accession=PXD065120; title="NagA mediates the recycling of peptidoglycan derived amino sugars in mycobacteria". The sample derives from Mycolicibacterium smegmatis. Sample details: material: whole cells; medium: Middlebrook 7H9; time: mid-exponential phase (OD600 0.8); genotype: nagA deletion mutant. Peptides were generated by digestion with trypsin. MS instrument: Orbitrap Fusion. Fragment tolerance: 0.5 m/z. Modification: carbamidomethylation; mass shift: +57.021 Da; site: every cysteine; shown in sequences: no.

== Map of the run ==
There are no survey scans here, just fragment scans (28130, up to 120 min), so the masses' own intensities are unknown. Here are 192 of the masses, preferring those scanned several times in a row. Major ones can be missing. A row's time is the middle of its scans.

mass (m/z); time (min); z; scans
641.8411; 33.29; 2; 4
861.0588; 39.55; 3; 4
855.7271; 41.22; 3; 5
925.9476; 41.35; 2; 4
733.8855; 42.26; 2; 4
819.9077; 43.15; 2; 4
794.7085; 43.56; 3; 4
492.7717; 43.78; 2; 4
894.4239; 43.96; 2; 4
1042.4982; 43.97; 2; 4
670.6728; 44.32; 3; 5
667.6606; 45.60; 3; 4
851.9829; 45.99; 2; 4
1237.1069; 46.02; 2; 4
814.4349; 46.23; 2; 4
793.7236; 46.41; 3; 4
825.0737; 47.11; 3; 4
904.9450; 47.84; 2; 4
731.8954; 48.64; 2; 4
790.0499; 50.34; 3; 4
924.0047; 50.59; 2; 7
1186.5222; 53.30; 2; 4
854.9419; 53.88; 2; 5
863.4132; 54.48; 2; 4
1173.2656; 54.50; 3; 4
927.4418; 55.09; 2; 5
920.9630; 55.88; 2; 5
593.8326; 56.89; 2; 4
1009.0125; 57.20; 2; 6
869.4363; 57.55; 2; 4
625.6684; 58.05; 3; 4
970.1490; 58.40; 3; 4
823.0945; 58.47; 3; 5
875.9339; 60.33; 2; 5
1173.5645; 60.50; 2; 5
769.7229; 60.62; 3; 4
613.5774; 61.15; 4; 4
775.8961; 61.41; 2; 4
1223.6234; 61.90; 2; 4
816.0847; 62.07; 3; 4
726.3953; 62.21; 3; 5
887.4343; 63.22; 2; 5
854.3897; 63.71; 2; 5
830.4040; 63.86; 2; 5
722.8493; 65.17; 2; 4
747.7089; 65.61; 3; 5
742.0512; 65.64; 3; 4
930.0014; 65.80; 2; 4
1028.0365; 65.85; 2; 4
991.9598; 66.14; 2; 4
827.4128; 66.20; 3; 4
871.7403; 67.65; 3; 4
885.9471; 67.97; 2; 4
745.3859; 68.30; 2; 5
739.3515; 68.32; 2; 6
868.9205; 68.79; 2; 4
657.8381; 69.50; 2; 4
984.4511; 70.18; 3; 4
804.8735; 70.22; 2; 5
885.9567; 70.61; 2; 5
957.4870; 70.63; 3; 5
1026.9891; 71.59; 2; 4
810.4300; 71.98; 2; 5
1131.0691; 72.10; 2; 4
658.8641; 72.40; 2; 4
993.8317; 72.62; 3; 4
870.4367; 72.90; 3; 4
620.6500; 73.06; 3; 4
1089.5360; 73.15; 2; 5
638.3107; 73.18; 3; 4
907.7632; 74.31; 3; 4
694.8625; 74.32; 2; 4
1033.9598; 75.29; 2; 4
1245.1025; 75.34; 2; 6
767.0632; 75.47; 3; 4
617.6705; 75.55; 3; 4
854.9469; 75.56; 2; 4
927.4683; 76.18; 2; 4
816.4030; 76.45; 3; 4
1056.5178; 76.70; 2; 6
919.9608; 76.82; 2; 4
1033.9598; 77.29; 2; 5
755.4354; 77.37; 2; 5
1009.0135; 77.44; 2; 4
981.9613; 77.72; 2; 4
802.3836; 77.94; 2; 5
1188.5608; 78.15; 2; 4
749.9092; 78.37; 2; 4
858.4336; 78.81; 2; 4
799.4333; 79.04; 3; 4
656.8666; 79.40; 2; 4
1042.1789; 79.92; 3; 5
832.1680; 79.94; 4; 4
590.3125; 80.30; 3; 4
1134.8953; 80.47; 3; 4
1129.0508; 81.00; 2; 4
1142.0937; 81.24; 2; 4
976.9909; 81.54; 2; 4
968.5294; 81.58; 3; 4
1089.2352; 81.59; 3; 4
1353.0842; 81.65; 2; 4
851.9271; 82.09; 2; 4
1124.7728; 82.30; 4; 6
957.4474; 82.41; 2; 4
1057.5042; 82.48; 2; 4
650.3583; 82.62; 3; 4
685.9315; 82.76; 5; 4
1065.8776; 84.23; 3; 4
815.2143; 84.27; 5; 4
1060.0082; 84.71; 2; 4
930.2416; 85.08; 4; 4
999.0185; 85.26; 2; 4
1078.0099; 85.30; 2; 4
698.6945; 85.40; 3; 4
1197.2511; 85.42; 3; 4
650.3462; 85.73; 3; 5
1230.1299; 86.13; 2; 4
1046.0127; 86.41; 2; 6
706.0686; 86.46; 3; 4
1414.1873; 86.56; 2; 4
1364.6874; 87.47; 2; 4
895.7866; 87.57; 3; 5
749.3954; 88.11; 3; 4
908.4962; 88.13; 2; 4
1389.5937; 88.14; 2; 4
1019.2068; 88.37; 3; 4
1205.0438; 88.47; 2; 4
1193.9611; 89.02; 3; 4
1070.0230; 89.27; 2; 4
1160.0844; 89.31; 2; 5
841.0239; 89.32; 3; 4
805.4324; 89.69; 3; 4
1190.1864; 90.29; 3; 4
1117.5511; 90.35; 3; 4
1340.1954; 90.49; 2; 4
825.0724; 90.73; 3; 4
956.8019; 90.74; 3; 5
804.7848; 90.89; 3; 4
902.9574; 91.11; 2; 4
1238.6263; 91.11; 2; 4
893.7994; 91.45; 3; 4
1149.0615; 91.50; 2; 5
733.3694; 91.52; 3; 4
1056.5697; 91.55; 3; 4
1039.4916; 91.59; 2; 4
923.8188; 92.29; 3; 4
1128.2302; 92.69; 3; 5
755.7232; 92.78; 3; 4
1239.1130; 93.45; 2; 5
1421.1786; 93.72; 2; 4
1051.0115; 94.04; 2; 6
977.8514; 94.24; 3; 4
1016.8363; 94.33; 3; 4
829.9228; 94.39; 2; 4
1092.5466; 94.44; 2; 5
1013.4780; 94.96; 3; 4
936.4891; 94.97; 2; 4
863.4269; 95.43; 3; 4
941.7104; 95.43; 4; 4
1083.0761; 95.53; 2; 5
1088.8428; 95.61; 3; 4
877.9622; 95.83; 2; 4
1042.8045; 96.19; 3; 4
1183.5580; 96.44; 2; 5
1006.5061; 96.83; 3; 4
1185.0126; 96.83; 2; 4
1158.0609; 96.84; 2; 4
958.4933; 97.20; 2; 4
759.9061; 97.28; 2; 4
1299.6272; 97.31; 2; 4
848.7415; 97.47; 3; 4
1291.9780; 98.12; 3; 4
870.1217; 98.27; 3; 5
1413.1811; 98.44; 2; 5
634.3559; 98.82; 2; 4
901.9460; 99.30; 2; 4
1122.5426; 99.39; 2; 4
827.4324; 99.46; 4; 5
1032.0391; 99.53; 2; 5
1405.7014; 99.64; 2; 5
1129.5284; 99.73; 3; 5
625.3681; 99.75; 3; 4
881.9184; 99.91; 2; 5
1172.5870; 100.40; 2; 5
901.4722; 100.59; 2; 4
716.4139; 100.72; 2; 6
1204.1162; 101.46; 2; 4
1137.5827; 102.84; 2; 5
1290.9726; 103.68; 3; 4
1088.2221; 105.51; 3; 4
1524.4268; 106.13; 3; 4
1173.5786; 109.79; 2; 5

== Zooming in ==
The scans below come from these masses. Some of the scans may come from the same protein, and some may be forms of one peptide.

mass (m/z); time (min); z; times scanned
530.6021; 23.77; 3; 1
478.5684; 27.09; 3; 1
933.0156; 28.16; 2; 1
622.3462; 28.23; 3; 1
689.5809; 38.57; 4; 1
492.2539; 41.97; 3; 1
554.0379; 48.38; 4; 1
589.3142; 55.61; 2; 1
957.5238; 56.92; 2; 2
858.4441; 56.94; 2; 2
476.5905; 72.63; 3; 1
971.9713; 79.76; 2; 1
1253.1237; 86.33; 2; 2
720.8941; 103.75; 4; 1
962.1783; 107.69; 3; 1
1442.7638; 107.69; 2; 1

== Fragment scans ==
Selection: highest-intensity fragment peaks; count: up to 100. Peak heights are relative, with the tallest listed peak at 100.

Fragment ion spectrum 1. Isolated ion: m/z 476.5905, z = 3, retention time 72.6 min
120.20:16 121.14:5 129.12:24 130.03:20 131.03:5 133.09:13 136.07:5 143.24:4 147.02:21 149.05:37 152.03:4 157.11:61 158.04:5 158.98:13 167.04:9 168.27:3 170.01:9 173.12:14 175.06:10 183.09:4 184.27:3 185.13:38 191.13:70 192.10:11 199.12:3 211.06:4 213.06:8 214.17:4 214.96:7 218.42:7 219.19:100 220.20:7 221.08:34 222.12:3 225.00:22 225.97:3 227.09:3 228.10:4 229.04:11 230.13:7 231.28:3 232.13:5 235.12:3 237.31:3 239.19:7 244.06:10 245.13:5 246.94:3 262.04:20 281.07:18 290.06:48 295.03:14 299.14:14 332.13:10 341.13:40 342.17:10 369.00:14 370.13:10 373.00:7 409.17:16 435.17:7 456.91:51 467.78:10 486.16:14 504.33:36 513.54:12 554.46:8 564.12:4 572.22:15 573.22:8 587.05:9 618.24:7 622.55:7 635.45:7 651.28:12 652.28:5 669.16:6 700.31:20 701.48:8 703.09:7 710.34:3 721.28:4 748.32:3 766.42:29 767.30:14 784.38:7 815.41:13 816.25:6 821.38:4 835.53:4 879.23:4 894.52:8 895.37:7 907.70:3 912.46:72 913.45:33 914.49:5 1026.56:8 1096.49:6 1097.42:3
Best match: IAFALPDKYFDK
Estimated confidence: 99%
Alternatives: -
Source protein: Triosephosphate isomerase (tpiA, A0QWW4)
Fragment matches: y1 147.02; y2 262.04; y3 409.17; y4 572.22; y5 700.31; y6 815.41; y7 912.46; y7²⁺ 456.91; y8²⁺ 513.54; y9 1096.49; b2 185.13; b3 332.13; y1-H2O 129.12; y2-H2O 244.06; y8-H2O²⁺ 504.33; b2-H2O 167.04; b7-H2O 710.34; a2 157.11; immonium Y 136.07; y5 isotope 701.48; y6 isotope 816.25; y7 isotope 913.45; y9 isotope 1097.42

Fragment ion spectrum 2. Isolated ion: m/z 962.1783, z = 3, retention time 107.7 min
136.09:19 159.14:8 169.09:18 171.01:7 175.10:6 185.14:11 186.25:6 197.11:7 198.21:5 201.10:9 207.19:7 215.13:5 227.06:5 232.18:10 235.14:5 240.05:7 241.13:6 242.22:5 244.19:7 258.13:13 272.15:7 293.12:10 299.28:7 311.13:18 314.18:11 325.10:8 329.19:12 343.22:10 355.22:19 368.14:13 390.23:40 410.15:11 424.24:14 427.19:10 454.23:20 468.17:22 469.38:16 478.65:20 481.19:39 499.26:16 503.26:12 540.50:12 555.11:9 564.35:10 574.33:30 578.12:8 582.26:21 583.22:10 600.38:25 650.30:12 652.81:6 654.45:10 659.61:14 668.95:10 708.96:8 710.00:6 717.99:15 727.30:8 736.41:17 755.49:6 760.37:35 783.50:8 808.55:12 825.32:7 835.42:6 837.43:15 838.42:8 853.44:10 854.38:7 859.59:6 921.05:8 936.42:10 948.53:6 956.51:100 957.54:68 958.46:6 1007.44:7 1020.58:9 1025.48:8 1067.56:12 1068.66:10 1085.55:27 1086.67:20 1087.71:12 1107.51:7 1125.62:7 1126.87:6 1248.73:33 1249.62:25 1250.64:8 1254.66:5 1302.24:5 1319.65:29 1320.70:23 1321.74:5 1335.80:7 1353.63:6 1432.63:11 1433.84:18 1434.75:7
Best match: GSLAGLTPEQIGQTVIAYEPVWAIGTGR
Estimated confidence: 99%
Alternatives: -
Source protein: Triosephosphate isomerase (tpiA, A0QWW4)
Fragment matches: y1 175.10; y2 232.18; y4 390.23; y5 503.26; y6 574.33; y7 760.37; y8 859.59; y9 956.51; y10 1085.55; y12 1319.65; y13 1432.63; b3 258.13; b4 329.19; b6 499.26; b7 600.38; b11 1067.56; b14 1353.63; b16²⁺ 783.50; y2-NH3 215.13; b3-H2O 240.05; b4-H2O 311.13; b5-H2O 368.14; b6-H2O 481.19; b7-H2O 582.26; b10-H2O 936.42; b12-NH3 1107.51; b15-H2O²⁺ 717.99; immonium Y 136.09; immonium W 159.14; b7-H2O isotope 583.22; y9 isotope 957.54; y10 isotope 1086.67; y12 isotope 1320.70

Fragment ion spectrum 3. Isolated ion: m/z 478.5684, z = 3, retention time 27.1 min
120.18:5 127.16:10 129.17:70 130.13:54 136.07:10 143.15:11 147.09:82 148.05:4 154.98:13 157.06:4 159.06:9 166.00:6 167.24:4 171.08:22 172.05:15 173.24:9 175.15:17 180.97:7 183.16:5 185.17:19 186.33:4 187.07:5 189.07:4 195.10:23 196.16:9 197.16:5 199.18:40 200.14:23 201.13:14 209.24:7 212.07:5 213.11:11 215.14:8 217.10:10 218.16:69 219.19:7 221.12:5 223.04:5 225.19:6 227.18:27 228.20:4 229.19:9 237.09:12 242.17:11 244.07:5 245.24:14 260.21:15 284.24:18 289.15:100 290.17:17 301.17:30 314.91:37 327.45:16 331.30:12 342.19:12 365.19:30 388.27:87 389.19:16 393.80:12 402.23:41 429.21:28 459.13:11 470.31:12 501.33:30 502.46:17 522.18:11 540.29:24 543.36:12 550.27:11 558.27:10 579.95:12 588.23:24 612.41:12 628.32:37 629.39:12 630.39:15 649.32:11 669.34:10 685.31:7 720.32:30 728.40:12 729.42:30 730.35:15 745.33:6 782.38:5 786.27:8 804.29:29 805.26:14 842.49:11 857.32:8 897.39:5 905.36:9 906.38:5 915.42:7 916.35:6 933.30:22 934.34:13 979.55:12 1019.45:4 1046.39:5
Best match: TYHGETDELVAAK
Estimated confidence: 99%
Alternatives: -
Source protein: Triosephosphate isomerase (tpiA, A0QWW4)
Fragment matches: y1 147.09; y2 218.16; y3 289.15; y4 388.27; y5 501.33; y6 630.39; y7 745.33; b3 402.23; b4 459.13; b5 588.23; b7 804.29; b8 933.30; b9 1046.39; y1-H2O 129.17; y7-NH3 728.40; b7-H2O 786.27; b7-H2O²⁺ 393.80; b8-H2O 915.42; a2 237.09; immonium Y 136.07; y4 isotope 389.19; b7 isotope 805.26; b8 isotope 934.34

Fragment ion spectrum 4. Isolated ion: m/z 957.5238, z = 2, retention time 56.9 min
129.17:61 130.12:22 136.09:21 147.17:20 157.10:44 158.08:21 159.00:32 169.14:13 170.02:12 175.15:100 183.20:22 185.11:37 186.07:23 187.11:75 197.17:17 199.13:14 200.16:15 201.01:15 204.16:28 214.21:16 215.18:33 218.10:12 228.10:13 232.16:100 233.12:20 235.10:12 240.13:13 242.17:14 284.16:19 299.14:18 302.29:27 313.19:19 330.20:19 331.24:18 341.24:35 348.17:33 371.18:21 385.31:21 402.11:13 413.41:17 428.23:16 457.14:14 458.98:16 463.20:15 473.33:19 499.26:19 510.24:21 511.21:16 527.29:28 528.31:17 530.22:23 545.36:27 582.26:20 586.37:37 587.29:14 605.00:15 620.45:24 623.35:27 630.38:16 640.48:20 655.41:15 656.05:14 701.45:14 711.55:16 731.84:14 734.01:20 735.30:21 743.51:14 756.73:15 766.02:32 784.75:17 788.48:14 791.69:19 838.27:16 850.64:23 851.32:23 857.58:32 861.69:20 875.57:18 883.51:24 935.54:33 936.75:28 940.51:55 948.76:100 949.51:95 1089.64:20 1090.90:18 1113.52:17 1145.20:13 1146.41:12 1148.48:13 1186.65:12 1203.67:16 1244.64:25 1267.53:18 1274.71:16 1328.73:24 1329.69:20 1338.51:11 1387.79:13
Best match: AIRGELANLSSSEIAAGVR
Estimated confidence: 99%
Alternatives: -
Source protein: Triosephosphate isomerase (tpiA, A0QWW4)
Fragment matches: y1 175.15; y3 331.24; y4 402.11; y5 473.33; y6 586.37; y11 1089.64; y11²⁺ 545.36; y12 1203.67; y13 1274.71; y14 1387.79; b2 185.11; b3 341.24; b5 527.29; b6 640.48; b7 711.55; b13 1328.73; y12-NH3 1186.65; b5-NH3 510.24; b6-NH3 623.35; a2 157.10; a5 499.26; y3-H2O or a3 313.19; prec-H2O²⁺ 948.76; prec-NH3²⁺ 949.51; y6 isotope 587.29; b13 isotope 1329.69

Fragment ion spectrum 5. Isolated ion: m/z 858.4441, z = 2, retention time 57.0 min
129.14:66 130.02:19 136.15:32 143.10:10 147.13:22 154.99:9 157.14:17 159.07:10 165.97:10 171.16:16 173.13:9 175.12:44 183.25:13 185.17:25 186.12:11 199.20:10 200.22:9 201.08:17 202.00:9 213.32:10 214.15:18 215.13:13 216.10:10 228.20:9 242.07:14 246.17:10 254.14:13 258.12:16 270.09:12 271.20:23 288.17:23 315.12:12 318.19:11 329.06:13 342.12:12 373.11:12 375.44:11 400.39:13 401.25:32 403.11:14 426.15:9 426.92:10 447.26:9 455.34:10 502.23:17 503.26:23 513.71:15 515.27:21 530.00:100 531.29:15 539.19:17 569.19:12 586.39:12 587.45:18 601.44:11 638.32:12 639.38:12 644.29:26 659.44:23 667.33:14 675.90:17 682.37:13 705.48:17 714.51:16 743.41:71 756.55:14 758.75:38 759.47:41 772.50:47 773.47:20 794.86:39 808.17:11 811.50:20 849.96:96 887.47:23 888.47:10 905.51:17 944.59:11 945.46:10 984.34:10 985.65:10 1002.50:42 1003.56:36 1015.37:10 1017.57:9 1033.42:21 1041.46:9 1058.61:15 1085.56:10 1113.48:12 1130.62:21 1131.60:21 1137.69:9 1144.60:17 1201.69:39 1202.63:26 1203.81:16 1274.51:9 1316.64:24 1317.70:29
Best match: KAAEDAKDDIEELLR
Estimated confidence: 99%
Alternatives: -
Source protein: Cell division protein FtsZ (ftsZ, I7GBM4)
Fragment matches: y1 175.12; y2 288.17; y3 401.25; y5 659.44; y6 772.50; y7 887.47; y8 1002.50; y9 1130.62; y10 1201.69; y10²⁺ 601.44; y11 1316.64; y13²⁺ 758.75; y14²⁺ 794.86; b3 271.20; b5 515.27; b6 586.39; y1-H2O 157.14; b3-NH3 254.14; b6-NH3 569.19; y6 isotope 773.47; y7 isotope 888.47; y10 isotope 1202.63

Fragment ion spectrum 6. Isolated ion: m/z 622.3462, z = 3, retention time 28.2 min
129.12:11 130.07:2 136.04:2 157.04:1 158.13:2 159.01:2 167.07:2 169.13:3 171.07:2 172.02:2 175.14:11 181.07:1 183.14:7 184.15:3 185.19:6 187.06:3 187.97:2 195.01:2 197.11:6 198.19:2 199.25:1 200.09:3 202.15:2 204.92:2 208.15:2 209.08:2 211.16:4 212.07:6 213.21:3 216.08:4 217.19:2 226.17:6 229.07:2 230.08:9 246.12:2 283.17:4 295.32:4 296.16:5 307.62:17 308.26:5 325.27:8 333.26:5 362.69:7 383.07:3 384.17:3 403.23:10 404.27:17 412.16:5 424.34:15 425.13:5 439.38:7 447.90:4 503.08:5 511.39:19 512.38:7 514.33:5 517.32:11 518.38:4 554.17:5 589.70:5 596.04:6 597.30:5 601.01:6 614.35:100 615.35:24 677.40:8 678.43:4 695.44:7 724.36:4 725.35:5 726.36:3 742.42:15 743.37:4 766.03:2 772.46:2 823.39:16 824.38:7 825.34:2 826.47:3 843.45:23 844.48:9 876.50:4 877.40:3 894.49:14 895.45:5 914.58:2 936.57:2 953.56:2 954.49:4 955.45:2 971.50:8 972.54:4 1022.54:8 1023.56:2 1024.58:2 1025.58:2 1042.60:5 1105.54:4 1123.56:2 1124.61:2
Best match: KPVVSPSQAQTQPIASAR
Estimated confidence: 99%
Alternatives: -
Source protein: Cell division protein FtsZ (ftsZ, I7GBM4)
Fragment matches: y1 175.14; y2 246.12; y3 333.26; y4 404.27; y5 517.32; y6 614.35; y6²⁺ 307.62; y7 742.42; y8 843.45; y9 971.50; y10 1042.60; b2 226.17; b3 325.27; b4 424.34; b5 511.39; b7 695.44; b8 823.39; b9 894.49; b9²⁺ 447.90; b10 1022.54; y6-NH3 597.30; y7-H2O 724.36; y7-NH3 725.35; y8-NH3 826.47; b2-H2O 208.15; b7-H2O 677.40; b8-H2O²⁺ 403.23; b9-H2O 876.50; b5 isotope 512.38; y5 isotope 518.38; y6 isotope 615.35; y7-NH3 isotope 726.36; y7 isotope 743.37; b8 isotope 824.38; y8 isotope 844.48; b9 isotope 895.45; y9 isotope 972.54; b10 isotope 1023.56

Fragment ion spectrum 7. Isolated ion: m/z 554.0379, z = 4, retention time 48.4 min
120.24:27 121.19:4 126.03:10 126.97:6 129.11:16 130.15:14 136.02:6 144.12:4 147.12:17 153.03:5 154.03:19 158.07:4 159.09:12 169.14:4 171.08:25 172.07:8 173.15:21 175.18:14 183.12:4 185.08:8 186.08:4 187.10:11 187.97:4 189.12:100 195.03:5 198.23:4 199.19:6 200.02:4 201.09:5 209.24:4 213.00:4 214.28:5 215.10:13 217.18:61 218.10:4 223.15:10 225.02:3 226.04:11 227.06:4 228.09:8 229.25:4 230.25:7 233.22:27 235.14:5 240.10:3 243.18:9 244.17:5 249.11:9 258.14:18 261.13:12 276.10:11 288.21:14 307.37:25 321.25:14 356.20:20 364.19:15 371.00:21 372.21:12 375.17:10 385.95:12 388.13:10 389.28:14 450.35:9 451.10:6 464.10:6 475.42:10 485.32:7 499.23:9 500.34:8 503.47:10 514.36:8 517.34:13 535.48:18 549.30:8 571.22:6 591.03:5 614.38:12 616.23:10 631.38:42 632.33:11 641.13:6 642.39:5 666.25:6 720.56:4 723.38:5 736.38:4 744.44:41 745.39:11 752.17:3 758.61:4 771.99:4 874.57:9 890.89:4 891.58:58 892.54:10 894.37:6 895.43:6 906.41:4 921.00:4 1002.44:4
Best match: unknown

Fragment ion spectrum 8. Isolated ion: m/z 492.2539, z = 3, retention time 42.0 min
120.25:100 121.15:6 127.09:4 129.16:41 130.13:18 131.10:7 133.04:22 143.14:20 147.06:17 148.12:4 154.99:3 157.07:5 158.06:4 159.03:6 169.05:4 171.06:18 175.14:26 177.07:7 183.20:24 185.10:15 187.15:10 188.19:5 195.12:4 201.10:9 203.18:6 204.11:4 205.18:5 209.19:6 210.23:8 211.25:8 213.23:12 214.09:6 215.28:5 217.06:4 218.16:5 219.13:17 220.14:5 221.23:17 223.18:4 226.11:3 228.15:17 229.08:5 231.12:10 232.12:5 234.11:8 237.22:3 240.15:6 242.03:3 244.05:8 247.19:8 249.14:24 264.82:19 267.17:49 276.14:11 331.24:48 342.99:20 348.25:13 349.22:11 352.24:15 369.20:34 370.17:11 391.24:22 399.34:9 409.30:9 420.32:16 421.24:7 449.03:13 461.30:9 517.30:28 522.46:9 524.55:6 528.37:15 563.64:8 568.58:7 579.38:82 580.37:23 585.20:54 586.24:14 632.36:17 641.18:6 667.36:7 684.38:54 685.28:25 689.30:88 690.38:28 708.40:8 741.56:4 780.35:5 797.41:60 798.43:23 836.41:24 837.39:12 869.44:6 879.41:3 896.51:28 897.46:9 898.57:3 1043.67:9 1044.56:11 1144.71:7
Best match: LGCTFVIVGHSER
Estimated confidence: 99%
Alternatives: -
Source protein: Triosephosphate isomerase (tpiA, A0QWW4)
Fragment matches: y1 175.14; y3 391.24; y4 528.37; y4²⁺ 264.82; y5 585.20; y6 684.38; y6²⁺ 342.99; y7 797.41; y7²⁺ 399.34; y8 896.51; y8²⁺ 449.03; y9 1043.67; y9²⁺ 522.46; y10 1144.71; b2 171.06; b3 331.24; b5 579.38; y6-NH3 667.36; a2 143.14; immonium F 120.25; b5 isotope 580.37; y6 isotope 685.28; y7 isotope 798.43; y8 isotope 897.46

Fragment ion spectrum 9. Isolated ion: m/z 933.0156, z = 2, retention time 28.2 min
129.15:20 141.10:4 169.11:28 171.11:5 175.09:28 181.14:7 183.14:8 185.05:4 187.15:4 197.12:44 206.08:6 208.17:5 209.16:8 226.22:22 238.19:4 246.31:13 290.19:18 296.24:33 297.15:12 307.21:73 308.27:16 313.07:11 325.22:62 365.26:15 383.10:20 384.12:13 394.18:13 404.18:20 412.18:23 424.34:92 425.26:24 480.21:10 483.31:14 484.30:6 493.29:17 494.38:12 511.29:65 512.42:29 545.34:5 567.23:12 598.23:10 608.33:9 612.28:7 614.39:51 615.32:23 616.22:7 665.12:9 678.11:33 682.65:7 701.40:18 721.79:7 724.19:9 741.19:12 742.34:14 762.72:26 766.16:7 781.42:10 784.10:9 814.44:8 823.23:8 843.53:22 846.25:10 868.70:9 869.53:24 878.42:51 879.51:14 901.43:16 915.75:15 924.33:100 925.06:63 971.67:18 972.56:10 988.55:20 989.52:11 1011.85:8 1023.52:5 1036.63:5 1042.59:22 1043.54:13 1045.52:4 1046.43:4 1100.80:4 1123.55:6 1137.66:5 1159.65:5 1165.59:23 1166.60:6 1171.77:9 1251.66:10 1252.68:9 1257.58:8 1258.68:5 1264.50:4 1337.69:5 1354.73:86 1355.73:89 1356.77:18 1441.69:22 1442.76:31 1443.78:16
Same neutral mass as scan 6, at another charge and at about the same time. Shared peaks include scan 6's y1, y2, y4, y6, y7, y8, y9 and y10.
Best match: KPVVSPSQAQTQPIASAR
Estimated confidence: 99%
Alternatives: -
Source protein: Cell division protein FtsZ (ftsZ, I7GBM4)
Fragment matches: y1 175.09; y2 246.31; y4 404.18; y6 614.39; y7 742.34; y8 843.53; y9 971.67; y10 1042.59; y12 1257.58; y13 1354.73; y13²⁺ 678.11; y14 1441.69; b2 226.22; b3 325.22; b4 424.34; b5 511.29; b6 608.33; b11 1123.55; b12 1251.66; y13-NH3 1337.69; b2-H2O 208.17; b2-NH3 209.16; b3-H2O 307.21; b5-H2O 493.29; a5 483.31; prec-H2O²⁺ 924.33; b4 isotope 425.26; b5 isotope 512.42; y6 isotope 615.32; y9 isotope 972.56; y10 isotope 1043.54; b12 isotope 1252.68; y12 isotope 1258.68; y13 isotope 1355.73

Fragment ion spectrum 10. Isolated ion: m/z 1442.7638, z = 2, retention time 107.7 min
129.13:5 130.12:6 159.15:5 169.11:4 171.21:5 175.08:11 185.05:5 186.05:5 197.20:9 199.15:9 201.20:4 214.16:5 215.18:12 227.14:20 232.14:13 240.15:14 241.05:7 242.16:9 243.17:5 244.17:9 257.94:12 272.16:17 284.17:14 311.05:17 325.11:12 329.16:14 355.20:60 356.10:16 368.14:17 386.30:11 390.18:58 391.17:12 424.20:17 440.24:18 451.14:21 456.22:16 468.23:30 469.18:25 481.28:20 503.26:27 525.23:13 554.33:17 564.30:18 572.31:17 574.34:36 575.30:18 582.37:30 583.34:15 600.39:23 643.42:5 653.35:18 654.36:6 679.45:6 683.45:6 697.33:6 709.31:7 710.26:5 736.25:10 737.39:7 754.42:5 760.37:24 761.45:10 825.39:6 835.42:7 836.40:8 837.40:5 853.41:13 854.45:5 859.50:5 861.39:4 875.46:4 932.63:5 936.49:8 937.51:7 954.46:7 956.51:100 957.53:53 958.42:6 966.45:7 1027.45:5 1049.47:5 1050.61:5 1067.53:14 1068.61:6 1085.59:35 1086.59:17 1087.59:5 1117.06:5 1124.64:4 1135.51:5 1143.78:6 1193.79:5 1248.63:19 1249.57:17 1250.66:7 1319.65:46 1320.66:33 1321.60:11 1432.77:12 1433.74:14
The same neutral mass as scan 2, in a different charge state and at about the same time. Shared peaks include that scan's y5, y6, y7, y8, y9, y10, y12 and y13.
Best match: GSLAGLTPEQIGQTVIAYEPVWAIGTGR
Estimated confidence: 99%
Alternatives: -
Source protein: Triosephosphate isomerase (tpiA, A0QWW4)
Fragment matches: y1 175.08; y2 232.14; y4 390.18; y5 503.26; y6 574.34; y7 760.37; y8 859.50; y9 956.51; y10 1085.59; y11 1248.63; y12 1319.65; y13 1432.77; y22²⁺ 1193.79; b4 329.16; b5 386.30; b7 600.39; b8 697.33; b10 954.46; b11 1067.53; b12 1124.64; y2-H2O 214.16; y2-NH3 215.18; b3-H2O 240.15; b5-H2O 368.14; b6-H2O 481.28; b7-H2O 582.37; b8-H2O 679.45; b10-H2O 936.49; b11-H2O 1049.47; a7 572.31; prec-H2O²⁺ 1433.74; immonium W 159.15; y4 isotope 391.17; y6 isotope 575.30; b7-H2O isotope 583.34; y7 isotope 761.45; y9 isotope 957.53; y10 isotope 1086.59; y11 isotope 1249.57; y12 isotope 1320.66

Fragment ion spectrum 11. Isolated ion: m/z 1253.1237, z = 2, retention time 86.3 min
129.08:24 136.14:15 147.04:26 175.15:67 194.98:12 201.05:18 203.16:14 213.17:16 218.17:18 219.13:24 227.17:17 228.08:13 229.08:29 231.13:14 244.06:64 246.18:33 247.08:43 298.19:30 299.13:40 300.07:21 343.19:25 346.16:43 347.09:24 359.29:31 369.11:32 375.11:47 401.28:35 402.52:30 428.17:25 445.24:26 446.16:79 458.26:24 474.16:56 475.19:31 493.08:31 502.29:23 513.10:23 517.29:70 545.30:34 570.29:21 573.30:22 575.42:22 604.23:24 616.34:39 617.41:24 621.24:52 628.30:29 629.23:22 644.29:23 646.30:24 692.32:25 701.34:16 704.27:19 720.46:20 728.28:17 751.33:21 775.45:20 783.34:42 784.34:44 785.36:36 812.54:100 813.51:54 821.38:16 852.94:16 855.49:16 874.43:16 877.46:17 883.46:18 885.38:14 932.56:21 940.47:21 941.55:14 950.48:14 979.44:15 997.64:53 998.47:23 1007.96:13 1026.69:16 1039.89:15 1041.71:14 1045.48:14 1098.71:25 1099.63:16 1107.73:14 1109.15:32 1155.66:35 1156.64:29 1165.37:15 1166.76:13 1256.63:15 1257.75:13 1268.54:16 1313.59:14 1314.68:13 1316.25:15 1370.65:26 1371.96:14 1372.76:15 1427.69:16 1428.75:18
Best match: GADMVFVTAGEGGGTGTGGAPVVASIAR
Estimated confidence: 99%
Alternatives: -
Source protein: Cell division protein FtsZ (ftsZ, I7GBM4)
Fragment matches: y1 175.15; y2 246.18; y3 359.29; y4 446.16; y5 517.29; y6 616.34; y8 812.54; y9 883.46; y10 940.47; y11 997.64; y12 1098.71; y13 1155.66; y14 1256.63; y15 1313.59; y16 1370.65; y17 1427.69; b2 129.08; b3 244.06; b4 375.11; b5 474.16; b6 621.24; b7 720.46; b8 821.38; y2-NH3 229.08; b9-H2O 874.43; a7 692.32; y8 isotope 813.51; y10 isotope 941.55; y11 isotope 998.47; y12 isotope 1099.63; y13 isotope 1156.64; y14 isotope 1257.75; y15 isotope 1314.68; y17 isotope 1428.75

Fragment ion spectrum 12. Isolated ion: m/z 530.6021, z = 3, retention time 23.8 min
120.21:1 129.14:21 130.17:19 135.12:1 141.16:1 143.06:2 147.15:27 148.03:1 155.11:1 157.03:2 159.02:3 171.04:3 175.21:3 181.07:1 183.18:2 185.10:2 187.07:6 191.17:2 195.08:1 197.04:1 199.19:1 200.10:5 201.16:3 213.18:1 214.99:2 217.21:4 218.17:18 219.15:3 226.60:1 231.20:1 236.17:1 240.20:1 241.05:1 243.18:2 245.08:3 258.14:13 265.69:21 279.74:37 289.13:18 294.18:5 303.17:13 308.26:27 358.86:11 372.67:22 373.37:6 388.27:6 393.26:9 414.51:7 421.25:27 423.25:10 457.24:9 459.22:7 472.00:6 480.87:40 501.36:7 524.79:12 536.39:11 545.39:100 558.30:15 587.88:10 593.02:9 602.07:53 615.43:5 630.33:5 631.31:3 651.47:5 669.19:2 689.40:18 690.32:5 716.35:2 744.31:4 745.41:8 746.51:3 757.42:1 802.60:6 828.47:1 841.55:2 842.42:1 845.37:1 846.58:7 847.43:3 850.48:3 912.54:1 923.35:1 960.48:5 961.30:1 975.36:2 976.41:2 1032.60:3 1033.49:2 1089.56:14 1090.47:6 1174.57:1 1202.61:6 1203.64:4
Relative to scan 3, this peptide measures about 156.10 Da heavier. Shared peaks include that scan's y1, y2, y3, y4, y5, y6 and y7. Shifted by that mass: that scan's b3 to 558.30 (b4 here), b4 to 615.43 (b5 here), b5 to 744.31 (b6 here), b7 to 960.48 (b8 here), b8 to 1089.56 (b9 here).
Best match: RTYHGETDELVAAK
Estimated confidence: 99%
Alternatives: -
Source protein: Triosephosphate isomerase (tpiA, A0QWW4)
Fragment matches: y1 147.15; y2 218.17; y3 289.13; y4 388.27; y5 501.36; y6 630.33; y7 745.41; y7²⁺ 373.37; y8 846.58; y10 1032.60; b2 258.14; b3 421.25; b4 558.30; b4²⁺ 279.74; b5 615.43; b5²⁺ 308.26; b6 744.31; b6²⁺ 372.67; b7 845.37; b7²⁺ 423.25; b8 960.48; b8²⁺ 480.87; b9 1089.56; b9²⁺ 545.39; b10 1202.61; b10²⁺ 602.07; b11²⁺ 651.47; y2-H2O 200.10; b9-H2O²⁺ 536.39; b10-H2O²⁺ 593.02; a3 393.26; a1 or y1-H2O 129.14; prec-H2O³⁺ 524.79; y6 isotope 631.31; y7 isotope 746.51; y8 isotope 847.43; b8 isotope 961.30; y10 isotope 1033.49; b9 isotope 1090.47; b10 isotope 1203.64

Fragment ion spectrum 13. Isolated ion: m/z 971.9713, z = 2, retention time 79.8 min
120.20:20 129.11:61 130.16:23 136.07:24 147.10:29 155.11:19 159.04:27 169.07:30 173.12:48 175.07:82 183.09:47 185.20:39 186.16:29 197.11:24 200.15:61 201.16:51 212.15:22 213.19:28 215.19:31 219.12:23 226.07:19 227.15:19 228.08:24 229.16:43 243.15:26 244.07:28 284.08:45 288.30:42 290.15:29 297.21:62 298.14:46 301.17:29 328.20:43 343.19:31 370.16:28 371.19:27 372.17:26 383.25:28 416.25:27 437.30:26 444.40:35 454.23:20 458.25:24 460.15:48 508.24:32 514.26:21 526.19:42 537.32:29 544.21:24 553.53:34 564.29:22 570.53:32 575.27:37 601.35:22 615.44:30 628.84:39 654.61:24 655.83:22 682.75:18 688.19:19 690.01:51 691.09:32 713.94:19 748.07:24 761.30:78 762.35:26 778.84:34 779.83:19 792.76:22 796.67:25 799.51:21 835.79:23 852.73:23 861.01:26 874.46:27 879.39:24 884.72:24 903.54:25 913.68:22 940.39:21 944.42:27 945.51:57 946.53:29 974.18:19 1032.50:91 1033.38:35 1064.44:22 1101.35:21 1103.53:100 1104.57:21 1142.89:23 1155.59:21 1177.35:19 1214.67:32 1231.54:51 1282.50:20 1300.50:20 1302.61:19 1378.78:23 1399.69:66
Best match: LDVTDPAQASALADDVADR
Estimated confidence: 99%
Alternatives: -
Source protein: Short-chain dehydrogenase/reductase SDR (MSMEI_3033, I7G1A4)
Fragment matches: y1 175.07; y2 290.15; y4 460.15; y5 575.27; y7 761.30; y8 874.46; y9 945.51; y10 1032.50; y11 1103.53; y12 1231.54; y13 1302.61; y14 1399.69; b2 229.16; b3 328.20; b5 544.21; b5-H2O 526.19; y7 isotope 762.35; y9 isotope 946.53; y10 isotope 1033.38; y11 isotope 1104.57

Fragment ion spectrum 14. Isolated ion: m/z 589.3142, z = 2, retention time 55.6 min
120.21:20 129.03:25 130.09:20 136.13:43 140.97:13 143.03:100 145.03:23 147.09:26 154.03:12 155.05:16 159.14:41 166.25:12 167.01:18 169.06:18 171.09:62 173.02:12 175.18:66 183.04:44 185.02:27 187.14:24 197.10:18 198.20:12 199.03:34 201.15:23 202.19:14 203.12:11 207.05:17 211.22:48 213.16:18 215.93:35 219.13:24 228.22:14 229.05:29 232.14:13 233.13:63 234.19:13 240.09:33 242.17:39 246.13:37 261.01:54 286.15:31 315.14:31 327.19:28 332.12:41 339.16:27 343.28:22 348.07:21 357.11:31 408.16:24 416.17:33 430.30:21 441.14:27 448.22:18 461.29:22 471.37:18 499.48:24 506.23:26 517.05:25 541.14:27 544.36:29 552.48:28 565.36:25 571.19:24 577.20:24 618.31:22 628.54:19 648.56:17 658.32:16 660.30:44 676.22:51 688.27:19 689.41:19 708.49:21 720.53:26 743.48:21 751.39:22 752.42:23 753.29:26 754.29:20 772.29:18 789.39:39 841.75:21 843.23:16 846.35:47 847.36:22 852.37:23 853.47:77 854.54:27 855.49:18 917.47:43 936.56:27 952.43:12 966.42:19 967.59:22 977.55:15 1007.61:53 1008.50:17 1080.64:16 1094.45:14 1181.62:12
Best match: AVAFLVSEDAR
Estimated confidence: 99%
Alternatives: -
Source protein: Short-chain dehydrogenase/reductase SDR (MSMEI_3033, I7G1A4)
Fragment matches: y1 175.18; y2 246.13; y5 577.20; y6 676.22; y7 789.39; y8 936.56; y9 1007.61; b2 171.09; b3 242.17; y6-H2O 658.32; a2 143.03; immonium F 120.21; y9 isotope 1008.50

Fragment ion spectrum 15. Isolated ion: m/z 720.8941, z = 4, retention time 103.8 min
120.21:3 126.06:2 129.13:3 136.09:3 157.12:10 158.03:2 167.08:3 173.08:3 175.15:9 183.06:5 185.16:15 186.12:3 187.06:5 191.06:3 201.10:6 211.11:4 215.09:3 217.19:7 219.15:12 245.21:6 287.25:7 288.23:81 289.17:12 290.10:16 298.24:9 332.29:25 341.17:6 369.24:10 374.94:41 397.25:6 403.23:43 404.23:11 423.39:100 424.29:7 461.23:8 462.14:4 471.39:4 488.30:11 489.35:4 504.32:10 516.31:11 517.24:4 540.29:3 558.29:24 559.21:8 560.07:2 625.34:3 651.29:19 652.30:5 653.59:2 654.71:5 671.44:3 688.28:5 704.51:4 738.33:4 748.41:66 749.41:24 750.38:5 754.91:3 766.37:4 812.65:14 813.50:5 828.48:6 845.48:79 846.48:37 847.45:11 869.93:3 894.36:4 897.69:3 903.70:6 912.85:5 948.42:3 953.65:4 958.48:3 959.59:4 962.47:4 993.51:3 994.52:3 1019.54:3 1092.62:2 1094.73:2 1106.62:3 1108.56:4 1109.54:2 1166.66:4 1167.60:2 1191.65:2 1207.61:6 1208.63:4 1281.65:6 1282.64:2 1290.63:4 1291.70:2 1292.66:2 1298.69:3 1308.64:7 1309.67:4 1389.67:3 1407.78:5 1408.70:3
Best match: IAFALPDKYFDKVDVTVIPPFTDLR
Estimated confidence: 99%
Alternatives: -
Source protein: Triosephosphate isomerase (tpiA, A0QWW4)
Fragment matches: y1 175.15; y2 288.23; y4 504.32; y5 651.29; y6 748.41; y6²⁺ 374.94; y7 845.48; y7²⁺ 423.39; y8 958.48; b2 185.16; b3 332.29; b5 516.31; b9 1019.54; b10 1166.66; b11 1281.65; b13²⁺ 754.91; b14²⁺ 812.65; a5 488.30; a2 or y1-H2O 157.12; y3 or b4 403.23; immonium F 120.21; immonium Y 136.09; b5 isotope 517.24; y5 isotope 652.30; y6 isotope 749.41; y7 isotope 846.48; b10 isotope 1167.60; b11 isotope 1282.64

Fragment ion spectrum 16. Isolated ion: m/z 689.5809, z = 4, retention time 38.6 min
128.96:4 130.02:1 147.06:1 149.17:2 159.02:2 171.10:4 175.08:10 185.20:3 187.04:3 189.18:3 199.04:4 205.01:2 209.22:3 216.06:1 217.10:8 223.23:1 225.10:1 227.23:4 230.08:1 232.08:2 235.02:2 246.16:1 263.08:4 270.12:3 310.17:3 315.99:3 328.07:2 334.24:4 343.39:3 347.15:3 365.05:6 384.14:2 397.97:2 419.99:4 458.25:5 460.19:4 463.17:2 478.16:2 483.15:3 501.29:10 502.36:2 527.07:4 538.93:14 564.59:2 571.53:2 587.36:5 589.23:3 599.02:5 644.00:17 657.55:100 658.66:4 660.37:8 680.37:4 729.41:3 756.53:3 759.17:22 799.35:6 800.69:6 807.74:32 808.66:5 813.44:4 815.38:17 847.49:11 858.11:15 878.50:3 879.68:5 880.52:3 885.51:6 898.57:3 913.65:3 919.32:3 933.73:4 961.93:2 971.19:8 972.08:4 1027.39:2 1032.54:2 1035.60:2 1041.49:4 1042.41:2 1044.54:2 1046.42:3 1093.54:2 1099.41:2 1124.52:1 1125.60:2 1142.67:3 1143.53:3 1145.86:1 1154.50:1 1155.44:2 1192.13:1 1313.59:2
Best match: TDVDRVEPETPPEREETDAELTAR
Estimated confidence: 99%
Alternatives: -
Source protein: ECF RNA polymerase sigma factor SigH (sigH, A0QTP2)
Fragment matches: y1 175.08; y2 246.16; y3 347.15; y4 460.19; y5 589.23; y6 660.37; y13²⁺ 759.17; y14²⁺ 807.74; y14³⁺ 538.93; y15²⁺ 858.11; y17²⁺ 971.19; y22³⁺ 847.49; b2 217.10; b5 587.36; b7 815.38; b9 1041.49; b10 1142.67; b2-H2O 199.04; a2 189.18; b9 isotope 1042.41

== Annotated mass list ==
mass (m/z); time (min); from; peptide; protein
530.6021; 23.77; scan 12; RTYHGETDELVAAK; tpiA
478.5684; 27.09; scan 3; TYHGETDELVAAK; tpiA
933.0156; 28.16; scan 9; KPVVSPSQAQTQPIASAR; ftsZ
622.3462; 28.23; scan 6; KPVVSPSQAQTQPIASAR; ftsZ
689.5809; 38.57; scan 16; TDVDRVEPETPPEREETDAELTAR; sigH
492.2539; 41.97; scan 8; LGCTFVIVGHSER; tpiA
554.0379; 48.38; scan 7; no label; -
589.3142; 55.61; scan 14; AVAFLVSEDAR; Short-chain dehydrogenase/reductase SDR (I7G1A4)
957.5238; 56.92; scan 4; AIRGELANLSSSEIAAGVR; tpiA
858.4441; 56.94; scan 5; KAAEDAKDDIEELLR; ftsZ
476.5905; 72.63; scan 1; IAFALPDKYFDK; tpiA
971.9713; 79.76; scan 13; LDVTDPAQASALADDVADR; Short-chain dehydrogenase/reductase SDR (I7G1A4)
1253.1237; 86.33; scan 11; GADMVFVTAGEGGGTGTGGAPVVASIAR; ftsZ
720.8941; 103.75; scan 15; IAFALPDKYFDKVDVTVIPPFTDLR; tpiA
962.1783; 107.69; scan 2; GSLAGLTPEQIGQTVIAYEPVWAIGTGR; tpiA
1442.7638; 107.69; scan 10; GSLAGLTPEQIGQTVIAYEPVWAIGTGR; tpiA

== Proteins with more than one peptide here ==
- Scans 1, 2, 3, 4, 8, 10, 12 and 15: 7 peptides of Triosephosphate isomerase (tpiA, A0QWW4). These scans cover residues 27-51, 91-117, 154-181 and 194-212 of its 261 residues.
- Scans 5, 6, 9 and 11: 3 peptides of Cell division protein FtsZ (ftsZ, I7GBM4). These scans cover residues 100-142 and 343-360 of its 408 residues.
- Scans 13 and 14: 2 peptides of Short-chain dehydrogenase/reductase SDR (MSMEI_3033, I7G1A4). These scans cover residues 66-84 and 238-248 of its 264 residues.